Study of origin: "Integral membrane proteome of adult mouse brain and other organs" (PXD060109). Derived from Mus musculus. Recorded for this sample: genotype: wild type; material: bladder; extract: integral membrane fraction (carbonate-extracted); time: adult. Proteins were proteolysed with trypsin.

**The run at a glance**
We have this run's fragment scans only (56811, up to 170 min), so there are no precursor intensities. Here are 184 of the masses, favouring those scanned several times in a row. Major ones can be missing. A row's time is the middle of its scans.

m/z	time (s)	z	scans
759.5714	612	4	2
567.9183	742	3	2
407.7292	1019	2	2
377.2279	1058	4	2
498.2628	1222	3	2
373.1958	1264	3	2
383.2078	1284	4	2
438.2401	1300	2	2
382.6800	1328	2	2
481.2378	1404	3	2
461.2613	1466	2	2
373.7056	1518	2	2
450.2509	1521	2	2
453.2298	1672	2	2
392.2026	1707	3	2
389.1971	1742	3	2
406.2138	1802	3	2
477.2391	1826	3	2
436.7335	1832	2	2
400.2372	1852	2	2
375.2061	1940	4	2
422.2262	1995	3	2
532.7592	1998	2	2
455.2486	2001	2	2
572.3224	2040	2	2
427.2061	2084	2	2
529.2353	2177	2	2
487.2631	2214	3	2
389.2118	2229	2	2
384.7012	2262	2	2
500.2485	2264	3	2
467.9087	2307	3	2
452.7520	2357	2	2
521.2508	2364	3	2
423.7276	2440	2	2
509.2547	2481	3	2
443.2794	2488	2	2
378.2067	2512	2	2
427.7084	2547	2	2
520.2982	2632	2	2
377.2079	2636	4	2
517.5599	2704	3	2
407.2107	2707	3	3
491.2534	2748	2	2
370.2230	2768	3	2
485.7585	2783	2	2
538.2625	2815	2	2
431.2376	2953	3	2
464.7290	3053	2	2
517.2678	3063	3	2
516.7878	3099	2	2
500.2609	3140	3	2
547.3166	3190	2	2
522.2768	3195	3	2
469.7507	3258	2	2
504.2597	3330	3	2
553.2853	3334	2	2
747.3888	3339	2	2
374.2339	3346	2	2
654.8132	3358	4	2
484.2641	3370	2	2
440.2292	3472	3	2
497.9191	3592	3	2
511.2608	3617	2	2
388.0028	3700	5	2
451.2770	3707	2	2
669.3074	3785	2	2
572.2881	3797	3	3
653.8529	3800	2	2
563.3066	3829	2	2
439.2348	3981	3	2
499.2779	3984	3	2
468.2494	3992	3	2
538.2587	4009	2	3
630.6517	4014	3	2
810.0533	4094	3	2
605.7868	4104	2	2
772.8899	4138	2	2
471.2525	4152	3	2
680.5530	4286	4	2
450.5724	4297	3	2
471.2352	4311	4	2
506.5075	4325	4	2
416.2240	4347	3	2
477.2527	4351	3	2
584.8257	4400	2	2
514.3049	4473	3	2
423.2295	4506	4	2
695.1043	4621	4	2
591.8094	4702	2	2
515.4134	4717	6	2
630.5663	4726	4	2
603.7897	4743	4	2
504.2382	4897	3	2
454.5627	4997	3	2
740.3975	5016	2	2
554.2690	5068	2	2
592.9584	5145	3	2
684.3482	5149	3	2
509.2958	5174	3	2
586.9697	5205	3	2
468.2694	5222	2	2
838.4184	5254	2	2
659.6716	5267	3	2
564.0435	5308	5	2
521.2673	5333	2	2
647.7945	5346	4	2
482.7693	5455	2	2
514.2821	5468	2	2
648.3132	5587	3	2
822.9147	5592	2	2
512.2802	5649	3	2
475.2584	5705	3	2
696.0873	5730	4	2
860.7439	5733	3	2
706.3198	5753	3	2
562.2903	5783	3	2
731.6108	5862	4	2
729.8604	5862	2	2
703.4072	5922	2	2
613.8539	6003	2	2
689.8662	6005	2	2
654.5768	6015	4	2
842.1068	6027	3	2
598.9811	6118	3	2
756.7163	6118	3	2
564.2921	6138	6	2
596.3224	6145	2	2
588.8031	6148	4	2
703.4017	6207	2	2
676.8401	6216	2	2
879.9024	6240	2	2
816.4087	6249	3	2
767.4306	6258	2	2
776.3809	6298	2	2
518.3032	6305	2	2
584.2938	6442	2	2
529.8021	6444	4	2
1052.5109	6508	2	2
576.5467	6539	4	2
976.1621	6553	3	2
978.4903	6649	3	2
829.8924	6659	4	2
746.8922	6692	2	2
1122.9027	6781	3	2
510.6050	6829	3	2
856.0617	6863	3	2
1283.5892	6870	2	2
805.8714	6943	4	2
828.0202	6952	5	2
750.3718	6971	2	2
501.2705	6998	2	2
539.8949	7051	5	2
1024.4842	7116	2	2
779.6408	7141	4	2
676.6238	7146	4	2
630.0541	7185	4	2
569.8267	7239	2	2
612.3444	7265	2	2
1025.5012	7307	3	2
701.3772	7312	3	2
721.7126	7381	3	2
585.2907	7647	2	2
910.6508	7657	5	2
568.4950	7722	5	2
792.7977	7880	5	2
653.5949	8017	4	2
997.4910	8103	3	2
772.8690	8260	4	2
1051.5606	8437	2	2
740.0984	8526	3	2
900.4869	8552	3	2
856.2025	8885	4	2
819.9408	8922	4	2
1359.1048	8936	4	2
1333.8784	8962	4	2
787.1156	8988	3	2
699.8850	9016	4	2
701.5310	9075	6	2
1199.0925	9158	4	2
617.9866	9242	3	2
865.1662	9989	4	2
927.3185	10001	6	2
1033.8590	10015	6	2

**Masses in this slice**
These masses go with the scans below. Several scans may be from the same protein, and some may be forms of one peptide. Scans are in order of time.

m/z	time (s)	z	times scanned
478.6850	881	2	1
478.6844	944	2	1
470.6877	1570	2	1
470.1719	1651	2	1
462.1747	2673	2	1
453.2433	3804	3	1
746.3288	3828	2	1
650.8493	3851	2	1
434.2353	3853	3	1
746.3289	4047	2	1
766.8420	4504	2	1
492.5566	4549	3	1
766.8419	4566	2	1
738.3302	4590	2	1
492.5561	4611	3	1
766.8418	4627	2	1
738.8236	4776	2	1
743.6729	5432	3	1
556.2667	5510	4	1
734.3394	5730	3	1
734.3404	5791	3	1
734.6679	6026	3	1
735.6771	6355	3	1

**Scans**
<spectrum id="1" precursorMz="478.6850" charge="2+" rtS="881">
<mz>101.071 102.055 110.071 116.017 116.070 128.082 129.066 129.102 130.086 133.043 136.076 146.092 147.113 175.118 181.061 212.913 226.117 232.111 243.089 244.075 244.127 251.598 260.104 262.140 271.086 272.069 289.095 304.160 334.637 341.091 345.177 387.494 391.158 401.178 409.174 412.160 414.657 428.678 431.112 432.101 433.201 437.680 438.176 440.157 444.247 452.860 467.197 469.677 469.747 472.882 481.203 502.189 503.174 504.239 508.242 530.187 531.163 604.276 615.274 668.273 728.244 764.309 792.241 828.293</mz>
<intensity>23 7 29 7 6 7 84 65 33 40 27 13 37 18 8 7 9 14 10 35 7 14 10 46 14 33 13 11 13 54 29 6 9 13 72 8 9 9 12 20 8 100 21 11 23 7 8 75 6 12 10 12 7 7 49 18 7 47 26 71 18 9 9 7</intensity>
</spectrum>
Call: QC[Carbamidomethyl]C[Carbamidomethyl]VM[Oxidation]DK (confidence 99%)
From: Uroplakin-1b (Upk1b, Q9Z2C6)
Matched peaks: 101.07 (a1); 129.10 (y1-H2O); 130.09 (y1-NH3); 133.04 (immonium C(cam)); 147.11 (y1); 244.13 (y2-H2O); 262.14 (y2); 271.09 (b2-H2O); 272.07 (b2-NH3); 289.10 (b2); 334.64 (y5²⁺); 345.18 (y3-CH4SO); 391.16 (y3-H2O); 409.17 (y3); 414.66 (y6²⁺); 431.11 (b3-H2O); 432.10 (b3-NH3); 444.25 (y4-CH4SO); 469.68 (prec-H2O²⁺); 508.24 (y4); 530.19 (b4-H2O); 531.16 (b4-NH3); 604.28 (y5-CH4SO); 668.27 (y5); 764.31 (y6-CH4SO); 792.24 (b6-H2O); 828.29 (y6)

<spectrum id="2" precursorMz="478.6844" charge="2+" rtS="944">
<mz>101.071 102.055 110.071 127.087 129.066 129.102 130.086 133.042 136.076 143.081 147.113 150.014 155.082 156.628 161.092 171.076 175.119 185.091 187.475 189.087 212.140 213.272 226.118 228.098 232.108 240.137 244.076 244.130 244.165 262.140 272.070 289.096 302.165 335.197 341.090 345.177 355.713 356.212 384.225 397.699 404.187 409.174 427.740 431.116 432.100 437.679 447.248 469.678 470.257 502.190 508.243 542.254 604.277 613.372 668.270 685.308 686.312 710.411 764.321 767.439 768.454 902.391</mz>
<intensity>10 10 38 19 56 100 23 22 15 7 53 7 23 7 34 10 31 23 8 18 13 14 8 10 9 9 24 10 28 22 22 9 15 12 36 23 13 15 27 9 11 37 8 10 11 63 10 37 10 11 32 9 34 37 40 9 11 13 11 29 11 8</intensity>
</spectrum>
The same precursor as scan 1. Recurring here: that scan's b2, y1, y2, y3, y4 and y5.
Call: QC[Carbamidomethyl]C[Carbamidomethyl]VM[Oxidation]DK (confidence 99%)
From: Uroplakin-1b (Upk1b, Q9Z2C6)
Matched peaks: 101.07 (a1); 129.10 (y1-H2O); 130.09 (y1-NH3); 133.04 (immonium C(cam)); 147.11 (y1); 244.13 (y2-H2O); 262.14 (y2); 272.07 (b2-NH3); 289.10 (b2); 345.18 (y3-CH4SO); 409.17 (y3); 431.12 (b3-H2O); 432.10 (b3-NH3); 469.68 (prec-H2O²⁺); 508.24 (y4); 604.28 (y5-CH4SO); 668.27 (y5)

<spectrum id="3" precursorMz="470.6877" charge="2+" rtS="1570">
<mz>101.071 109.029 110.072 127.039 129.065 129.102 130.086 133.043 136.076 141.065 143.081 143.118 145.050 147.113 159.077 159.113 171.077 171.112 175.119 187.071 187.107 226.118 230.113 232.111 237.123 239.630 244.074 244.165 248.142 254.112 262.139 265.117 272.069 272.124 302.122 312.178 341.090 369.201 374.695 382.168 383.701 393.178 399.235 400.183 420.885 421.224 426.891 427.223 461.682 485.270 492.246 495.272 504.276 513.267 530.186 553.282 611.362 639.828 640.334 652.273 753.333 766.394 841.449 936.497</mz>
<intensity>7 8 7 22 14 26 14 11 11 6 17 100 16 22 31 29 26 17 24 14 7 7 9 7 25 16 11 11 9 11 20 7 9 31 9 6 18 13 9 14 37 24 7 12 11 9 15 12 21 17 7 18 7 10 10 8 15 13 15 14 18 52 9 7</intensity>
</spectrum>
Compared with scan 2, this peptide measures about 15.99 Da lighter. Shared peaks include scan 2's y1 and y2. Moved by the same mass: scan 2's y3 to 393.18, y4 to 492.25, y5 to 652.27.
Call: QC[Carbamidomethyl]C[Carbamidomethyl]VMDK (confidence 90%)
From: Uroplakin-1b (Upk1b, Q9Z2C6)
Matched peaks: 101.07 (a1); 129.10 (y1-H2O); 130.09 (y1-NH3); 133.04 (immonium C(cam)); 147.11 (y1); 262.14 (y2); 272.07 (b2-NH3); 393.18 (y3); 461.68 (prec-H2O²⁺); 492.25 (y4); 530.19 (b4-H2O); 652.27 (y5)

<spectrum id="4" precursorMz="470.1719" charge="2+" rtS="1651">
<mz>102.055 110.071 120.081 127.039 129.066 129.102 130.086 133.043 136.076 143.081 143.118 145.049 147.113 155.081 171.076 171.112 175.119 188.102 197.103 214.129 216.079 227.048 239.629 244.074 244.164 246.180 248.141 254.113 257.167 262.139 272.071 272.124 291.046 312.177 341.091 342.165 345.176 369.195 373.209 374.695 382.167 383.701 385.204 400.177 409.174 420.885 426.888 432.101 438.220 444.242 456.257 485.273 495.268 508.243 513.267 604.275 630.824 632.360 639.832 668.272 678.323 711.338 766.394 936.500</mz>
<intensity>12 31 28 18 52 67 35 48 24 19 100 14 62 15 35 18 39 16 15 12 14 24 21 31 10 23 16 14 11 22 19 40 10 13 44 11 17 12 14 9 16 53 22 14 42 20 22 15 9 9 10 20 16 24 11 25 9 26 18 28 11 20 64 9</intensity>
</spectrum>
Against scan 2, the neutral mass is about 17.02 Da lighter. Recurring here: scan 2's y1, y2, y3, y4 and y5. Shifted by that mass: that scan's b2 to 272.07.
Call: [Gln->pyro-Glu]-QC[Carbamidomethyl]C[Carbamidomethyl]VM[Oxidation]DK (confidence 99%)
From: Uroplakin-1b (Upk1b, Q9Z2C6)
Matched peaks: 129.10 (y1-H2O); 130.09 (y1-NH3); 133.04 (immonium C(cam)); 147.11 (y1); 244.07 (a2); 262.14 (y2); 272.07 (b2); 345.18 (y3-CH4SO); 409.17 (y3); 432.10 (b3); 444.24 (y4-CH4SO); 508.24 (y4); 604.28 (y5-CH4SO); 668.27 (y5)

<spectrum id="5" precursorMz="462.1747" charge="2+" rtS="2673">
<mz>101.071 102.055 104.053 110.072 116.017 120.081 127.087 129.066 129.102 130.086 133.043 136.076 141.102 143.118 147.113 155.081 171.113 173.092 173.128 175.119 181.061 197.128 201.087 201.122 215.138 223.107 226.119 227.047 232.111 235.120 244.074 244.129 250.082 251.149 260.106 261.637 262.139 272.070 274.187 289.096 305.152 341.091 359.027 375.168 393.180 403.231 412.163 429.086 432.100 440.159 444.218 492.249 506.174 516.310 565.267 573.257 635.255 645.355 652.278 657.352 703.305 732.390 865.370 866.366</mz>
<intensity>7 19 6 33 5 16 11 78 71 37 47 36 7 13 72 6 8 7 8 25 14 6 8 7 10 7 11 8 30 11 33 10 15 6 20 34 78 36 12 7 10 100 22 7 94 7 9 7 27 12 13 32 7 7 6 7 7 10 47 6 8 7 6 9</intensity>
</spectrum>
Against scan 4, the neutral mass is about 15.99 Da lighter. Shared peaks include that scan's b2, b3, y1 and y2. Moved by the same mass: scan 4's y3 to 393.18, y4 to 492.25, y5 to 652.28.
Call: [Gln->pyro-Glu]-QC[Carbamidomethyl]C[Carbamidomethyl]VMDK (confidence 99%)
From: Uroplakin-1b (Upk1b, Q9Z2C6)
Matched peaks: 101.07 (immonium Q); 104.05 (immonium M); 129.10 (y1-H2O); 130.09 (y1-NH3); 133.04 (immonium C(cam)); 147.11 (y1); 244.07 (a2); 244.13 (y2-H2O); 262.14 (y2); 272.07 (b2); 375.17 (y3-H2O); 393.18 (y3); 432.10 (b3); 492.25 (y4); 506.17 (internal C[Carbamidomethyl]VMD); 635.26 (y5-NH3); 652.28 (y5)

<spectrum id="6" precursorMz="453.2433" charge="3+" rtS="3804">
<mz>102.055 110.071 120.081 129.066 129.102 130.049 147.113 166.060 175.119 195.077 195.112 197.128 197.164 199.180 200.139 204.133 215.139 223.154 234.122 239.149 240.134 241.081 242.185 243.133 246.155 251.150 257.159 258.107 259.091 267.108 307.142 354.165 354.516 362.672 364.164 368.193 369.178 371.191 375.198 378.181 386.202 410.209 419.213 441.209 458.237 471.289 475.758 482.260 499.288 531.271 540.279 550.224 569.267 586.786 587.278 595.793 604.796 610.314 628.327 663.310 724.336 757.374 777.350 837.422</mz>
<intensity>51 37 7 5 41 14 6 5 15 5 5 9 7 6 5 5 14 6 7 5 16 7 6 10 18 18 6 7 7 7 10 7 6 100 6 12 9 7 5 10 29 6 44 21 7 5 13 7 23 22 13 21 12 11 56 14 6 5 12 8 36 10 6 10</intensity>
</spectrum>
Call: LKEPLNLD[Carbamidomethyl]AC[Carbamidomethyl]K (confidence 40%); alternatively another sequence or form (confidence 60%)
From: Uroplakin-1b (Upk1b, Q9Z2C6), if the peptide is right
Matched peaks: 102.06 (immonium E); 129.10 (y1-H2O); 147.11 (y1); 242.19 (b2); 267.11 (y4-NH3²⁺); 307.14 (y2); 378.18 (y3); 482.26 (b8-NH3²⁺); 550.22 (y4); 663.31 (y5); 777.35 (y6)

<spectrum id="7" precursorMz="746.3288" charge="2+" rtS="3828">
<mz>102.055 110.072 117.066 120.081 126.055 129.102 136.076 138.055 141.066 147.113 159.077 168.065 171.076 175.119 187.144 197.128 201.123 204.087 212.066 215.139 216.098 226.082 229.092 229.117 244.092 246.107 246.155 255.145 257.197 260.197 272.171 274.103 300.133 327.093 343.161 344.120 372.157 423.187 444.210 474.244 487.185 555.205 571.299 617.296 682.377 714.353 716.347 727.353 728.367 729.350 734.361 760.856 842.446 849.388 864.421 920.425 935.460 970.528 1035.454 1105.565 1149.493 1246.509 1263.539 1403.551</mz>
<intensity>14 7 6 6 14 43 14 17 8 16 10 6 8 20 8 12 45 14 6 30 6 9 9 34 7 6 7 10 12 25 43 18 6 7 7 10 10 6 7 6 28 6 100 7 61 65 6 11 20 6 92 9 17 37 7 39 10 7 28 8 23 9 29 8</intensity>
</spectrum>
Call: VENNDADYPW[Oxidation]PR (confidence 65%); alternatively VENNDADYP[Oxidation]WPR (confidence 5%); alternatively another sequence or form (confidence 30%)
From: Uroplakin-1b (Upk1b, Q9Z2C6), if the peptide is right
Matched peaks (top candidate): 102.06 (immonium E); 136.08 (immonium Y); 175.12 (y1); 201.12 (a2); 216.10 (internal EN-CO); 226.08 (internal EN-H2O); 229.09 (internal NN); 229.12 (b2); 244.09 (internal EN); 255.15 (y2-NH3); 272.17 (y2); 300.13 (internal PW[Oxidation]); 343.16 (b3); 344.12 (internal NND); 474.24 (y3); 555.21 (b5-NH3); 571.30 (y4); 734.36 (y5); 849.39 (y6); 920.43 (y7); 1035.45 (y8); 1149.49 (y9); 1246.51 (y10-NH3); 1263.54 (y10)

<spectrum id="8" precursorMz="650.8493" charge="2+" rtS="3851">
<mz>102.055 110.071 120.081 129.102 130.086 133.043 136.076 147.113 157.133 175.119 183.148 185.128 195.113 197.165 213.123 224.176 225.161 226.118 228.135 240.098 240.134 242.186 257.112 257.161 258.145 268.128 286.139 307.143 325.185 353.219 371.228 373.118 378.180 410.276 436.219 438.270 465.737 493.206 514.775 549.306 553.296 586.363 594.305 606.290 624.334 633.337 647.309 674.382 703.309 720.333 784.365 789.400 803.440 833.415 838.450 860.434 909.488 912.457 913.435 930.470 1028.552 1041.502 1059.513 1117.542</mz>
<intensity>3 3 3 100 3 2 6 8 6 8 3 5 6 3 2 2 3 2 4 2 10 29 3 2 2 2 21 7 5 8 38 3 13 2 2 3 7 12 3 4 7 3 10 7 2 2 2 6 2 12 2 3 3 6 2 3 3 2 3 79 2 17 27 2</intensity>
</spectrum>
Call: LKEPLNLDAC[Carbamidomethyl]K (confidence 99%)
From: Uroplakin-1b (Upk1b, Q9Z2C6)
Matched peaks: 102.06 (immonium E); 129.10 (y1-H2O); 130.09 (y1-NH3); 133.04 (immonium C(cam)); 147.11 (y1); 224.18 (b2-H2O); 225.16 (b2-NH3); 228.14 (internal LN); 240.13 (internal KE-H2O); 242.19 (b2); 258.15 (internal KE); 307.14 (y2); 325.19 (internal PLN); 353.22 (b3-H2O); 371.23 (b3); 378.18 (y3); 438.27 (internal PLNL); 465.74 (y8²⁺); 493.21 (y4); 553.30 (internal PLNLD); 594.31 (y10²⁺); 606.29 (y5); 624.33 (internal PLNLDA); 703.31 (y6-NH3); 720.33 (y6); 833.42 (y7); 912.46 (y8-H2O); 913.44 (y8-NH3); 930.47 (y8); 1041.50 (y9-H2O); 1059.51 (y9)

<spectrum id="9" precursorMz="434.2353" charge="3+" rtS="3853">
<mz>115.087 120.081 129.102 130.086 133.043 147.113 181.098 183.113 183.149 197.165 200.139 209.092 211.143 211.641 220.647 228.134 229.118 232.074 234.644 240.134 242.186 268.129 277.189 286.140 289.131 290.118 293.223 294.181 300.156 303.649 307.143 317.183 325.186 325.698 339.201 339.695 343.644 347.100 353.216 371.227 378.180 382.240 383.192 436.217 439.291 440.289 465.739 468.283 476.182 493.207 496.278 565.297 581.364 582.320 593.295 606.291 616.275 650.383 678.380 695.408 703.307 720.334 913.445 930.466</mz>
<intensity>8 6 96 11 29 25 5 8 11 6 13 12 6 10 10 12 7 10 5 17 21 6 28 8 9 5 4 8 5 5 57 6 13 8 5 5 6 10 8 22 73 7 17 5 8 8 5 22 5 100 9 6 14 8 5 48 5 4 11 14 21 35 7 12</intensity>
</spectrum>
The same neutral mass as scan 8, at another charge and at about the same time. Recurring here: scan 8's y1, y2, y3, y4, y5, y6, y8 and y8²⁺.
Call: LKEPLNLDAC[Carbamidomethyl]K (confidence 99%)
From: Uroplakin-1b (Upk1b, Q9Z2C6)
Matched peaks: 129.10 (y1-H2O); 130.09 (y1-NH3); 133.04 (immonium C(cam)); 147.11 (y1); 183.15 (internal PL-CO); 200.14 (internal LN-CO); 211.14 (internal PL); 228.13 (internal LN); 229.12 (internal LD); 232.07 (internal AC[Carbamidomethyl]); 234.64 (b4²⁺); 242.19 (b2); 289.13 (y2-H2O); 290.12 (y2-NH3); 300.16 (internal LDA); 303.65 (y5²⁺); 307.14 (y2); 325.19 (internal PLN); 339.20 (b6-H2O²⁺); 339.70 (b6-NH3²⁺); 347.10 (internal DAC[Carbamidomethyl]); 353.22 (b3-H2O); 371.23 (b3); 378.18 (y3); 440.29 (a4); 465.74 (y8²⁺); 468.28 (b4); 476.18 (y4-NH3); 493.21 (y4); 581.36 (b5); 606.29 (y5); 678.38 (b6-NH3); 695.41 (b6); 703.31 (y6-NH3); 720.33 (y6); 913.45 (y8-NH3); 930.47 (y8)

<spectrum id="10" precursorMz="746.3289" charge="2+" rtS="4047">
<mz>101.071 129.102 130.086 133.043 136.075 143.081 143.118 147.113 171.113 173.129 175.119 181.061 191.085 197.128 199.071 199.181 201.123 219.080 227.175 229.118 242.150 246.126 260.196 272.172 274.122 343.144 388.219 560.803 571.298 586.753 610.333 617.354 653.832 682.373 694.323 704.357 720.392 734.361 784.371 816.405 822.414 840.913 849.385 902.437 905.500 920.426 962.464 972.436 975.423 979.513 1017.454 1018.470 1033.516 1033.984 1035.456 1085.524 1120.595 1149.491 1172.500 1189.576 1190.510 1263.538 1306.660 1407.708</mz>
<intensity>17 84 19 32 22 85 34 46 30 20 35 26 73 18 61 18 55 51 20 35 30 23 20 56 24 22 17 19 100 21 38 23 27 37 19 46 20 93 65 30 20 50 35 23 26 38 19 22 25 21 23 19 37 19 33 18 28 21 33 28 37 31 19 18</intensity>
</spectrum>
Call: VENNDADYP[Oxidation]WPR (confidence 35%); alternatively VENNDADYPW[Oxidation]PR (confidence 35%); alternatively another sequence or form (confidence 30%)
From: Uroplakin-1b (Upk1b, Q9Z2C6), if the peptide is right
Matched peaks (top candidate): 136.08 (immonium Y); 175.12 (y1); 201.12 (a2); 229.12 (b2); 272.17 (y2); 571.30 (y4); 734.36 (y5); 849.39 (y6); 920.43 (y7); 1035.46 (y8); 1149.49 (y9); 1263.54 (y10)

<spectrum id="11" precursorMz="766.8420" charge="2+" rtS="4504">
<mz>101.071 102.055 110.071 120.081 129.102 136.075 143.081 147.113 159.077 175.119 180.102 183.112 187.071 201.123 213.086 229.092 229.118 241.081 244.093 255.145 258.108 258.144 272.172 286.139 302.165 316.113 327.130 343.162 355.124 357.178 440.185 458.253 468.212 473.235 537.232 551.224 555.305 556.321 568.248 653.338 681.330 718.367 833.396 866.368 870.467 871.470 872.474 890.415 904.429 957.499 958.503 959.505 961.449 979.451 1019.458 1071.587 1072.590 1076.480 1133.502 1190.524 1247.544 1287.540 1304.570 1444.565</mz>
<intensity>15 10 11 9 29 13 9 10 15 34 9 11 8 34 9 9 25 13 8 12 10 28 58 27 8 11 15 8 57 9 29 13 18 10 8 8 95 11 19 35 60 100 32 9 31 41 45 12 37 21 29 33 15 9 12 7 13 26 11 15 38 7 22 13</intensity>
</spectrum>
Call: VENND[Carbamidomethyl]ADYPWPR (confidence 60%); alternatively VENNDAD[Carbamidomethyl]YPWPR (confidence 15%); alternatively another sequence or form (confidence 25%)
From: Uroplakin-1b (Upk1b, Q9Z2C6), if the peptide is right
Matched peaks (top candidate): 102.06 (immonium E); 136.08 (immonium Y); 175.12 (y1); 201.12 (a2); 229.12 (b2); 255.15 (y2-NH3); 272.17 (y2); 343.16 (b3); 458.25 (y3); 555.31 (y4); 718.37 (y5); 833.40 (y6); 904.43 (y7); 1076.48 (y8); 1190.52 (y9); 1287.54 (y10-NH3); 1304.57 (y10)

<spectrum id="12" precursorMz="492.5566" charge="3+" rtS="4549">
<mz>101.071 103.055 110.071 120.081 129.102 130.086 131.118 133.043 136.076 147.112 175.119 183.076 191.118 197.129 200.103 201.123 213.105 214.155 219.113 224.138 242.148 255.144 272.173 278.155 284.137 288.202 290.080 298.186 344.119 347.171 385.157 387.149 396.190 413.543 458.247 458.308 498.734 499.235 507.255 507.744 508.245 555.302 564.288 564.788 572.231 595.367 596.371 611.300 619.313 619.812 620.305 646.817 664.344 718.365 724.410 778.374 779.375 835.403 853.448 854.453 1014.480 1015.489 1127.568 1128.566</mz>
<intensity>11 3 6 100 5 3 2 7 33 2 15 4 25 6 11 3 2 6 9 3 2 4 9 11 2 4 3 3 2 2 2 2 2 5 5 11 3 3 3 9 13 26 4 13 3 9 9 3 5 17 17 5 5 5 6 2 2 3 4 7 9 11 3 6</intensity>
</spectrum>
Call: VENNDADYPWPR (confidence 99%)
From: Uroplakin-1b (Upk1b, Q9Z2C6)
Matched peaks: 136.08 (immonium Y); 175.12 (y1); 201.12 (a2); 255.14 (y2-NH3); 272.17 (y2); 278.16 (y4²⁺); 344.12 (internal NND); 458.25 (y3); 555.30 (y4); 572.23 (b5); 718.37 (y5)

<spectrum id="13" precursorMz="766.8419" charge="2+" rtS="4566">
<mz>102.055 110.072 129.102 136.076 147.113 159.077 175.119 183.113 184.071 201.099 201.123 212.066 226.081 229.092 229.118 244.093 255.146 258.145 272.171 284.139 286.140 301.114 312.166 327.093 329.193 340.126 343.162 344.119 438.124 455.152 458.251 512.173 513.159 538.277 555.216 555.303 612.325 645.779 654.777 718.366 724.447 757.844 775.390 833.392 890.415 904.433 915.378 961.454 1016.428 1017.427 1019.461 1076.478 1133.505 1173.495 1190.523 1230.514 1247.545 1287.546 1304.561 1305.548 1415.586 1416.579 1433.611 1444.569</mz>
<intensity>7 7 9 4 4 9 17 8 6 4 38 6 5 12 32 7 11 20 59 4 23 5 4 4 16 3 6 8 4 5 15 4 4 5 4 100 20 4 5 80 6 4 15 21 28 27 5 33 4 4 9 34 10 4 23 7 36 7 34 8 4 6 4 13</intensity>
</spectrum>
Call: VENND[Carbamidomethyl]ADYPWPR (confidence 40%); alternatively VENNDAD[Carbamidomethyl]YPWPR (confidence 35%); alternatively another sequence or form (confidence 25%)
From: Uroplakin-1b (Upk1b, Q9Z2C6), if the peptide is right
Matched peaks (top candidate): 102.06 (immonium E); 136.08 (immonium Y); 175.12 (y1); 201.10 (internal NN-CO); 201.12 (a2); 226.08 (internal EN-H2O); 229.09 (internal NN); 229.12 (b2); 244.09 (internal EN); 255.15 (y2-NH3); 272.17 (y2); 284.14 (internal PW); 343.16 (b3); 458.25 (y3); 538.28 (y4-NH3); 555.30 (y4); 718.37 (y5); 833.39 (y6); 904.43 (y7); 1076.48 (y8); 1173.50 (y9-NH3); 1190.52 (y9); 1287.55 (y10-NH3); 1304.56 (y10); 1415.59 (y11-H2O); 1416.58 (y11-NH3); 1433.61 (y11)

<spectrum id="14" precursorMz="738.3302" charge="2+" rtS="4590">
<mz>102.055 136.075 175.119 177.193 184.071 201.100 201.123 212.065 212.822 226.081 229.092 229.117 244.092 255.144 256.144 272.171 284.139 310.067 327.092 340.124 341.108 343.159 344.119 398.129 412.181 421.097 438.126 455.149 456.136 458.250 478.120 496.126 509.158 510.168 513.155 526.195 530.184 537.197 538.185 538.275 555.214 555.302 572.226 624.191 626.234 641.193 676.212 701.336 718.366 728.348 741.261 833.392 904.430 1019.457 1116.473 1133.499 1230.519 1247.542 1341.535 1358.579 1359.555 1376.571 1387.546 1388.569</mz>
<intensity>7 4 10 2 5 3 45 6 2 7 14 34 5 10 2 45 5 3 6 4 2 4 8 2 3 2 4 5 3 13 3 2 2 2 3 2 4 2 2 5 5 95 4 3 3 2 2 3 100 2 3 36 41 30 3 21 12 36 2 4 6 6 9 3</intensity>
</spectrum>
The same neutral mass as scan 12, at another charge. The peaks in common include scan 12's b5, y1, y2, y3, y4 and y5.
Call: VENNDADYPWPR (confidence 99%)
From: Uroplakin-1b (Upk1b, Q9Z2C6)
Matched peaks: 102.06 (immonium E); 136.08 (immonium Y); 175.12 (y1); 201.10 (internal NN-CO); 201.12 (a2); 226.08 (internal EN-H2O); 229.09 (internal NN); 229.12 (b2); 244.09 (internal EN); 255.14 (y2-NH3); 256.14 (internal PW-CO); 272.17 (y2); 284.14 (internal PW); 343.16 (b3); 344.12 (internal NND); 458.25 (y3); 538.28 (y4-NH3); 555.30 (y4); 572.23 (b5); 626.23 (b6-NH3); 701.34 (y5-NH3); 718.37 (y5); 741.26 (b7-NH3); 833.39 (y6); 904.43 (y7); 1019.46 (y8); 1116.47 (y9-NH3); 1133.50 (y9); 1230.52 (y10-NH3); 1247.54 (y10); 1358.58 (y11-H2O); 1359.56 (y11-NH3)

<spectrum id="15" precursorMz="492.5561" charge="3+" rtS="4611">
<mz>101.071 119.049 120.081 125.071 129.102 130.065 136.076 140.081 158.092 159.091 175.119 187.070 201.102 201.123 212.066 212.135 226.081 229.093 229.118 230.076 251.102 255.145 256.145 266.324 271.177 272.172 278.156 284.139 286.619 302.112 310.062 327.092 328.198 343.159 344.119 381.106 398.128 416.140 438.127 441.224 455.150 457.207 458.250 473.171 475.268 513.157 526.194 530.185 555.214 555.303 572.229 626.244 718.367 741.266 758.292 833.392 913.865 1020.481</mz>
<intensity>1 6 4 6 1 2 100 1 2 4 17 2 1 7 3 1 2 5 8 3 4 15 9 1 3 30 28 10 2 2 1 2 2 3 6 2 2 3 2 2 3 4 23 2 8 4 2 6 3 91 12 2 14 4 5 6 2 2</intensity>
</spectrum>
The same neutral mass as scan 14, at another charge and at about the same time. The peaks in common include scan 14's b3, b5, y1, y2, y3, y4, y5 and y6.
Call: VENNDADYPWPR (confidence 99%)
From: Uroplakin-1b (Upk1b, Q9Z2C6)
Matched peaks: 136.08 (immonium Y); 158.09 (y1-NH3); 159.09 (immonium W); 175.12 (y1); 187.07 (internal DA); 201.12 (a2); 229.09 (internal NN); 229.12 (b2); 230.08 (internal ND); 255.15 (y2-NH3); 256.15 (internal PW-CO); 272.17 (y2); 278.16 (y4²⁺); 284.14 (internal PW); 343.16 (b3); 344.12 (internal NND); 416.14 (internal NDAD); 441.22 (y3-NH3); 457.21 (b4); 458.25 (y3); 555.30 (y4); 572.23 (b5); 626.24 (b6-NH3); 718.37 (y5); 741.27 (b7-NH3); 758.29 (b7); 833.39 (y6)

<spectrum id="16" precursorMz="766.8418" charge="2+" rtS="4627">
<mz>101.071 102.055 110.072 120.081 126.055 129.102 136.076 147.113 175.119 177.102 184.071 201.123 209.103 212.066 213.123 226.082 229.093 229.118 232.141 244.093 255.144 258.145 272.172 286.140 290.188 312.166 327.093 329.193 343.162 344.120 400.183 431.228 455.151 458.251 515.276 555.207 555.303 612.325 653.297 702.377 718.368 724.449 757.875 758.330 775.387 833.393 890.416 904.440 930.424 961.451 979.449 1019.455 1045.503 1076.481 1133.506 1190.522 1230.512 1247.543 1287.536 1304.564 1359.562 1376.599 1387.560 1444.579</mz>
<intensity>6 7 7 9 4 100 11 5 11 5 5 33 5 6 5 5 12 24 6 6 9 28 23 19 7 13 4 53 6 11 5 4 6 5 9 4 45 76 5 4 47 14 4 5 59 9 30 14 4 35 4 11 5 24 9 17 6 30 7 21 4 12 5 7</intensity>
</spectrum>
Compared with scan 12, the neutral mass is about 57.02 Da heavier. Recurring here: scan 12's y1, y2, y3, y4 and y5.
Call: VENNDAD[Carbamidomethyl]YPWPR (confidence 60%); alternatively another sequence or form (confidence 40%)
From: Uroplakin-1b (Upk1b, Q9Z2C6), if the peptide is right
Matched peaks: 102.06 (immonium E); 136.08 (immonium Y); 175.12 (y1); 201.12 (a2); 229.12 (b2); 255.14 (y2-NH3); 272.17 (y2); 343.16 (b3); 344.12 (internal NND); 458.25 (y3); 555.21 (b5-NH3); 555.30 (y4); 718.37 (y5); 758.33 (prec-NH3²⁺); 890.42 (y6); 961.45 (y7); 1076.48 (y8); 1190.52 (y9); 1287.54 (y10-NH3); 1304.56 (y10)

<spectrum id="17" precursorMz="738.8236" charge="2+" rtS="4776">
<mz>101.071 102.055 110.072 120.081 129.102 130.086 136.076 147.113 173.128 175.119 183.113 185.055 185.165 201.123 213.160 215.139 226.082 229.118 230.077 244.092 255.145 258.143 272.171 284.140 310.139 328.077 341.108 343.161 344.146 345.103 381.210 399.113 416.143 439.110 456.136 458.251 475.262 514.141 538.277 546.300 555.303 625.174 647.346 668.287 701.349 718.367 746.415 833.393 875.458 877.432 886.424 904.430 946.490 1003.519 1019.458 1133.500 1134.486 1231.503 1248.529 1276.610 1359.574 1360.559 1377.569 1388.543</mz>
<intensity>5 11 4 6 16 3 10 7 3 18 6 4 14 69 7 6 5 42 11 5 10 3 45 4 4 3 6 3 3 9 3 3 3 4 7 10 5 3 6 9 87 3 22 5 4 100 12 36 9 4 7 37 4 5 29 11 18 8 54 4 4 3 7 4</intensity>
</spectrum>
Relative to scan 12, this peptide measures about 0.98 Da heavier. The peaks in common include that scan's y1, y2, y3, y4 and y5.
Call: VENN[Deamidated]DADYPWPR (confidence 75%); alternatively VEN[Deamidated]NDADYPWPR (confidence 25%)
From: Uroplakin-1b (Upk1b, Q9Z2C6)
Matched peaks (top candidate): 102.06 (immonium E); 136.08 (immonium Y); 175.12 (y1); 201.12 (a2); 226.08 (internal EN-H2O); 229.12 (b2); 230.08 (internal NN[Deamidated]); 244.09 (internal EN); 255.15 (y2-NH3); 272.17 (y2); 284.14 (internal PW); 343.16 (b3); 345.10 (internal NN[Deamidated]D); 416.14 (internal NN[Deamidated]DA); 458.25 (y3); 538.28 (y4-NH3); 555.30 (y4); 718.37 (y5); 833.39 (y6); 886.42 (y7-H2O); 904.43 (y7); 1019.46 (y8); 1134.49 (y9); 1231.50 (y10-NH3); 1248.53 (y10); 1377.57 (y11)

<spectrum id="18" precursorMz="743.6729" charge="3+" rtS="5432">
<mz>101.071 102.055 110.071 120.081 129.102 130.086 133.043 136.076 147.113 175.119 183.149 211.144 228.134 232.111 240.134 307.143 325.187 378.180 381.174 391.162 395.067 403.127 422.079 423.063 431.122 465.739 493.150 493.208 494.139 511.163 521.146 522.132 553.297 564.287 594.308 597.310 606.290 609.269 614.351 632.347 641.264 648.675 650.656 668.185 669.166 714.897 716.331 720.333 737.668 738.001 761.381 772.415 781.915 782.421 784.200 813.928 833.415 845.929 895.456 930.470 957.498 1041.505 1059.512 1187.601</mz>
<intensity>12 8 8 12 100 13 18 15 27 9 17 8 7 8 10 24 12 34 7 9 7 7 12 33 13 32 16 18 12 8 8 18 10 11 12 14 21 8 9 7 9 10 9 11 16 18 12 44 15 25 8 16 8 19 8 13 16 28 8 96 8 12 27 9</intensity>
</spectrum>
Compared with scan 9, the neutral mass is about 928.31 Da heavier. Shared peaks include scan 9's y1, y2, y3, y4, y5, y6, y8 and y8²⁺.
Call: QC[Trioxidation]C[Carbamidomethyl]VM[Oxidation]DKLKEPLNLDAC[Carbamidomethyl]K (confidence 90%)
From: Uroplakin-1b (Upk1b, Q9Z2C6)
Matched peaks: 101.07 (a1); 102.06 (immonium E); 129.10 (y1-H2O); 130.09 (y1-NH3); 133.04 (immonium C(cam)); 147.11 (y1); 183.15 (internal PL-CO); 211.14 (internal PL); 228.13 (internal LN); 307.14 (y2); 325.19 (internal PLN); 378.18 (y3); 391.16 (internal M[Oxidation]DK); 422.08 (b3-H2O); 423.06 (b3-NH3); 465.74 (y8²⁺); 493.21 (y4); 521.15 (b4-H2O); 522.13 (b4-NH3); 553.30 (internal PLNLD); 594.31 (y10²⁺); 597.31 (y15³⁺); 606.29 (y5); 641.26 (b10-H2O²⁺); 650.66 (y16³⁺); 668.19 (b5-H2O); 669.17 (b5-NH3); 714.90 (y12²⁺); 720.33 (y6); 737.67 (prec-H2O³⁺); 738.00 (prec-NH3³⁺); 772.42 (y13²⁺); 784.20 (b6-NH3); 813.93 (y14-CH4SO²⁺); 833.42 (y7); 845.93 (y14²⁺); 895.46 (y15²⁺); 930.47 (y8); 1041.51 (y9-H2O); 1059.51 (y9); 1187.60 (y10)

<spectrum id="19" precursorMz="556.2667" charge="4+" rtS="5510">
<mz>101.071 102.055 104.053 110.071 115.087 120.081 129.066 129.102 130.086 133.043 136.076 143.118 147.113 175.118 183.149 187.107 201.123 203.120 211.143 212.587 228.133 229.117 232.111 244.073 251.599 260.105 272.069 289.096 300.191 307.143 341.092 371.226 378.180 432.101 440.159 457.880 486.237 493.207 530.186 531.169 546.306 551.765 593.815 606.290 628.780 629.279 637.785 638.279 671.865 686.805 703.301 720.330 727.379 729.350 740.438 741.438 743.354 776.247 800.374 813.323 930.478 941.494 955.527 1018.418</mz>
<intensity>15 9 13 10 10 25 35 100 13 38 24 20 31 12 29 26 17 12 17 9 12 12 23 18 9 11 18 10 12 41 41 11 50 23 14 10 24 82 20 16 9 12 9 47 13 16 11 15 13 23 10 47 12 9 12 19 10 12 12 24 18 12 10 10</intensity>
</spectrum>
Compared with scan 9, the neutral mass is about 921.35 Da heavier. Recurring here: that scan's y1, y2, y3, y4, y5, y6 and y8.
Call: QC[Carbamidomethyl]C[Carbamidomethyl]VMDKLKEPLNLDAC[Carbamidomethyl]K (confidence 90%)
From: Uroplakin-1b (Upk1b, Q9Z2C6)
Matched peaks: 101.07 (a1); 102.06 (immonium E); 104.05 (immonium M); 129.10 (y1-H2O); 130.09 (y1-NH3); 133.04 (immonium C(cam)); 147.11 (y1); 183.15 (internal PL-CO); 201.12 (internal LD-CO); 211.14 (internal PL); 228.13 (internal LN); 229.12 (internal LD); 232.11 (internal C[Carbamidomethyl]V-CO); 260.11 (internal C[Carbamidomethyl]V); 272.07 (b2-NH3); 289.10 (b2); 307.14 (y2); 371.23 (internal LKE); 378.18 (y3); 432.10 (b3-NH3); 493.21 (y4); 530.19 (b4-H2O); 531.17 (b4-NH3); 551.77 (prec-H2O⁴⁺); 606.29 (y5); 637.79 (b10-H2O²⁺); 638.28 (b10-NH3²⁺); 686.81 (b11-NH3²⁺); 703.30 (y6-NH3); 720.33 (y6); 743.35 (b12-NH3²⁺); 776.25 (b6-H2O); 800.37 (b13-NH3²⁺); 930.48 (y8); 1018.42 (b8-NH3)

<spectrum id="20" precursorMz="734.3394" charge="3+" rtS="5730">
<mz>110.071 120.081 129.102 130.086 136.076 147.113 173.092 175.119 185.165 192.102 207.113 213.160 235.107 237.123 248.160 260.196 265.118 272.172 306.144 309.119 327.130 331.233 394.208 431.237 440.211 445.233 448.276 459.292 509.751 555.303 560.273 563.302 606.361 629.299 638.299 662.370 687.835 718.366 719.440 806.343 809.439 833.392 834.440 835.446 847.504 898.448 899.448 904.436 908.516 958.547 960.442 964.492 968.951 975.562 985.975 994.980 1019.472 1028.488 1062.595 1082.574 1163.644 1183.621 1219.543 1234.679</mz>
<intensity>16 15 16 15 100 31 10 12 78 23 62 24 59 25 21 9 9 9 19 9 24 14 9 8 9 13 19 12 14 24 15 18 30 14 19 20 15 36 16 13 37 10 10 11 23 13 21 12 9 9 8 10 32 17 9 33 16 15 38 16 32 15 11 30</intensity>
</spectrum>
Relative to scan 12, the neutral mass is about 725.35 Da heavier. Recurring here: scan 12's y1, y2, y4 and y5.
Call: YTSAFRVENNDADYPWPR (confidence 90%)
From: Uroplakin-1b (Upk1b, Q9Z2C6)
Matched peaks: 120.08 (immonium F); 136.08 (immonium Y); 175.12 (y1); 237.12 (a2); 265.12 (b2); 272.17 (y2); 555.30 (y4); 718.37 (y5); 833.39 (y6); 904.44 (y7); 960.44 (y16-NH3²⁺); 968.95 (y16²⁺)
Probably mixed in: AYATSQQIFQAIK, 2+, precursor 734.89. Ions: 147.11 (y1); 235.11 (b2); 260.20 (y2); 306.14 (b3); 331.23 (y3); 459.29 (y4); 606.36 (y5); 719.44 (y6); 847.50 (y7); 975.56 (y8); 1062.60 (y9); 1163.64 (y10); 1234.68 (y11)

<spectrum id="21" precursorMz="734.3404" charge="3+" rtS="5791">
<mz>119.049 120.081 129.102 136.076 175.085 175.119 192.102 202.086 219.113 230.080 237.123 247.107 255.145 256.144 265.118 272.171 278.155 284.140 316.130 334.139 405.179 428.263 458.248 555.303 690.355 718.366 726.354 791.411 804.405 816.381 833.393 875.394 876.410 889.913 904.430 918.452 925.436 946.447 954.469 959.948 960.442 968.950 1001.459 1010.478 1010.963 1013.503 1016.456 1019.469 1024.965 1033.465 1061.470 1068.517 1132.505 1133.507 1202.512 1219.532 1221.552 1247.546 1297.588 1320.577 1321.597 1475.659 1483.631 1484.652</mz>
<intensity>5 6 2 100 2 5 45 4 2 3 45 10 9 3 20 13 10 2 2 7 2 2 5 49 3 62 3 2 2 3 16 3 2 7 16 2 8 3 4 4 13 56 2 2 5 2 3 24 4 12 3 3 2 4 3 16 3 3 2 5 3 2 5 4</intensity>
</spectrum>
The same precursor as scan 20. Recurring here: that scan's b2, y1, y2, y4, y5, y6, y7 and y16²⁺.
Call: YTSAFRVENNDADYPWPR (confidence 99%)
From: Uroplakin-1b (Upk1b, Q9Z2C6)
Matched peaks: 120.08 (immonium F); 136.08 (immonium Y); 175.12 (y1); 219.11 (internal AF); 237.12 (a2); 247.11 (b2-H2O); 255.15 (y2-NH3); 256.14 (internal PW-CO); 265.12 (b2); 272.17 (y2); 278.16 (y4²⁺); 284.14 (internal PW); 334.14 (b3-H2O); 405.18 (b4-H2O); 458.25 (y3); 555.30 (y4); 718.37 (y5); 726.35 (b6); 816.38 (y13²⁺); 833.39 (y6); 889.91 (y14²⁺); 904.43 (y7); 925.44 (y15²⁺); 954.47 (b8); 959.95 (y16-H2O²⁺); 960.44 (y16-NH3²⁺); 968.95 (y16²⁺); 1010.48 (y17-H2O²⁺); 1010.96 (y17-NH3²⁺); 1019.47 (y8); 1068.52 (b9); 1133.51 (y9); 1247.55 (y10); 1297.59 (b11); 1475.66 (y12); 1483.63 (b13)

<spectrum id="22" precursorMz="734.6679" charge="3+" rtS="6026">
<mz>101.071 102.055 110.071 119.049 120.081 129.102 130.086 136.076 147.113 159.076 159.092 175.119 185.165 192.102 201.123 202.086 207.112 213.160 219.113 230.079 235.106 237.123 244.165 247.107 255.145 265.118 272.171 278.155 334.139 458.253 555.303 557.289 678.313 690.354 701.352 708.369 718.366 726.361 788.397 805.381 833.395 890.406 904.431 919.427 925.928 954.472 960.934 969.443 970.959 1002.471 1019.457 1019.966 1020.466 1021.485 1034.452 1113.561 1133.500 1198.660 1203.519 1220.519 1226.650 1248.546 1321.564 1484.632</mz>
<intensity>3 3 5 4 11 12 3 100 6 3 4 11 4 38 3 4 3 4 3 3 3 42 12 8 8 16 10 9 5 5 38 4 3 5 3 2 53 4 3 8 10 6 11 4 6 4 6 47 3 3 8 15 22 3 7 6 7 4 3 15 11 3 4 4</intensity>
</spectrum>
Compared with scan 21, the neutral mass is about 0.98 Da heavier. Shared peaks include that scan's y3, y4, y4²⁺, y5, y6, y7, y8 and y9. Moved by the same mass, divided by the ion's charge: that scan's b13 to 1484.63, y14²⁺ to 890.41, y15²⁺ to 925.93, y16²⁺ to 969.44.
Call: YTSAFRVEN[Deamidated]NDADYPWPR (confidence 90%); alternatively YTSAFRVENN[Deamidated]DADYPWPR (confidence 5%)
From: Uroplakin-1b (Upk1b, Q9Z2C6)
Matched peaks (top candidate): 102.06 (immonium E); 120.08 (immonium F); 136.08 (immonium Y); 159.08 (internal SA); 159.09 (immonium W); 175.12 (y1); 219.11 (internal AF); 230.08 (internal N[Deamidated]N); 237.12 (a2); 247.11 (b2-H2O); 255.15 (y2-NH3); 265.12 (b2); 272.17 (y2); 278.16 (y4²⁺); 334.14 (b3-H2O); 458.25 (y3); 555.30 (y4); 718.37 (y5); 726.36 (b6); 833.40 (y6); 890.41 (y14²⁺); 904.43 (y7); 925.93 (y15²⁺); 954.47 (b8); 960.93 (y16-NH3²⁺); 969.44 (y16²⁺); 1019.46 (y8); 1019.97 (y17²⁺); 1020.47 (y17²⁺ 13C); 1133.50 (y9); 1484.63 (b13)

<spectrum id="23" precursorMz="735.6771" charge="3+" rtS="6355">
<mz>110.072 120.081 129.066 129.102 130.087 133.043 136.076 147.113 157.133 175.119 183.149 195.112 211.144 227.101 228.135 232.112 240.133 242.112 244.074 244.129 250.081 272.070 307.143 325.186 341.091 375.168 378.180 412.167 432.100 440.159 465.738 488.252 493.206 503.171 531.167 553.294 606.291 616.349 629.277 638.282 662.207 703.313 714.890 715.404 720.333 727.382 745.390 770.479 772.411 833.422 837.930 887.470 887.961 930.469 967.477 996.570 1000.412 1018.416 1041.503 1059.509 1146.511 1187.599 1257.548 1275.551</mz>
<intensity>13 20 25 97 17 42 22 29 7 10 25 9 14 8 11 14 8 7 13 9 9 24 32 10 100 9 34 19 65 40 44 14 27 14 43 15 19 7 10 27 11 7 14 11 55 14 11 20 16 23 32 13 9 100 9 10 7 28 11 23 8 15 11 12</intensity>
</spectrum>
Compared with scan 19, the neutral mass is about 17.03 Da lighter. Recurring here: scan 19's y1, y2, y3, y4, y5, y6 and y8. Shifted by that mass: scan 19's b2 to 272.07.
Call: [Gln->pyro-Glu]-QC[Carbamidomethyl]C[Carbamidomethyl]VMDKLKEPLNLDAC[Carbamidomethyl]K (confidence 99%)
From: Uroplakin-1b (Upk1b, Q9Z2C6)
Matched peaks: 129.10 (y1-H2O); 130.09 (y1-NH3); 133.04 (immonium C(cam)); 147.11 (y1); 183.15 (internal PL-CO); 211.14 (internal PL); 227.10 (internal EP); 228.14 (internal LN); 244.07 (a2); 244.13 (internal DK); 272.07 (b2); 307.14 (y2); 325.19 (internal PLN); 375.17 (internal MDK); 378.18 (y3); 432.10 (b3); 465.74 (y8²⁺); 488.25 (internal MDKL); 493.21 (y4); 503.17 (a4); 531.17 (b4); 553.29 (internal PLNLD); 606.29 (y5); 629.28 (b10-H2O²⁺); 638.28 (b10²⁺); 662.21 (b5); 703.31 (y6-NH3); 714.89 (y12²⁺); 720.33 (y6); 772.41 (y13²⁺); 833.42 (y7); 837.93 (y14²⁺); 887.47 (y15²⁺); 930.47 (y8); 967.48 (y16²⁺); 1000.41 (b8-H2O); 1018.42 (b8); 1041.50 (y9-H2O); 1059.51 (y9); 1146.51 (b9); 1187.60 (y10); 1257.55 (b10-H2O); 1275.55 (b10)

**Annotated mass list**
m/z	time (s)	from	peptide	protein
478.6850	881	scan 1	QC[Carbamidomethyl]C[Carbamidomethyl]VM[Oxidation]DK	Upk1b
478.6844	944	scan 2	QC[Carbamidomethyl]C[Carbamidomethyl]VM[Oxidation]DK	Upk1b
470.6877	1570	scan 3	QC[Carbamidomethyl]C[Carbamidomethyl]VMDK	Upk1b
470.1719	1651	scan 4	[Gln->pyro-Glu]-QC[Carbamidomethyl]C[Carbamidomethyl]VM[Oxidation]DK	Upk1b
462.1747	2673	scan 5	[Gln->pyro-Glu]-QC[Carbamidomethyl]C[Carbamidomethyl]VMDK	Upk1b
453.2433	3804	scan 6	LKEPLNLD[Carbamidomethyl]AC[Carbamidomethyl]K (only a guess)	Upk1b, if the peptide is right
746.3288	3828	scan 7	VENNDADYPW[Oxidation]PR (uncertain)	Upk1b, if the peptide is right
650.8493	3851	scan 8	LKEPLNLDAC[Carbamidomethyl]K	Upk1b
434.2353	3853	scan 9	LKEPLNLDAC[Carbamidomethyl]K	Upk1b
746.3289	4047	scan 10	VENNDADYP[Oxidation]WPR (only a guess)	Upk1b, if the peptide is right
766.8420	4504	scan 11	VENND[Carbamidomethyl]ADYPWPR (uncertain)	Upk1b, if the peptide is right
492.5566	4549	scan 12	VENNDADYPWPR	Upk1b
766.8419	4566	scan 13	VENND[Carbamidomethyl]ADYPWPR (only a guess)	Upk1b, if the peptide is right
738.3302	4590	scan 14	VENNDADYPWPR	Upk1b
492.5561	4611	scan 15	VENNDADYPWPR	Upk1b
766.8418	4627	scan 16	VENNDAD[Carbamidomethyl]YPWPR (uncertain)	Upk1b, if the peptide is right
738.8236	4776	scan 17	VENN[Deamidated]DADYPWPR (site uncertain)	Upk1b
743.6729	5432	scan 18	QC[Trioxidation]C[Carbamidomethyl]VM[Oxidation]DKLKEPLNLDAC[Carbamidomethyl]K	Upk1b
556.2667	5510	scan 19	QC[Carbamidomethyl]C[Carbamidomethyl]VMDKLKEPLNLDAC[Carbamidomethyl]K	Upk1b
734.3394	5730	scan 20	YTSAFRVENNDADYPWPR	Upk1b
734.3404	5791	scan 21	YTSAFRVENNDADYPWPR	Upk1b
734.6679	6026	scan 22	YTSAFRVEN[Deamidated]NDADYPWPR (site uncertain)	Upk1b
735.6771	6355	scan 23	[Gln->pyro-Glu]-QC[Carbamidomethyl]C[Carbamidomethyl]VMDKLKEPLNLDAC[Carbamidomethyl]K	Upk1b

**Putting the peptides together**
- Scans 1, 2, 3, 4, 5, 8, 9, 12, 14, 15, 17, 18, 19, 20, 21, 22 and 23: 5 peptides of Uroplakin-1b (Upk1b, Q9Z2C6). These scans cover residues 171-206 of its 260 residues. Scans 6, 7, 10, 11, 13 and 16 may belong here too.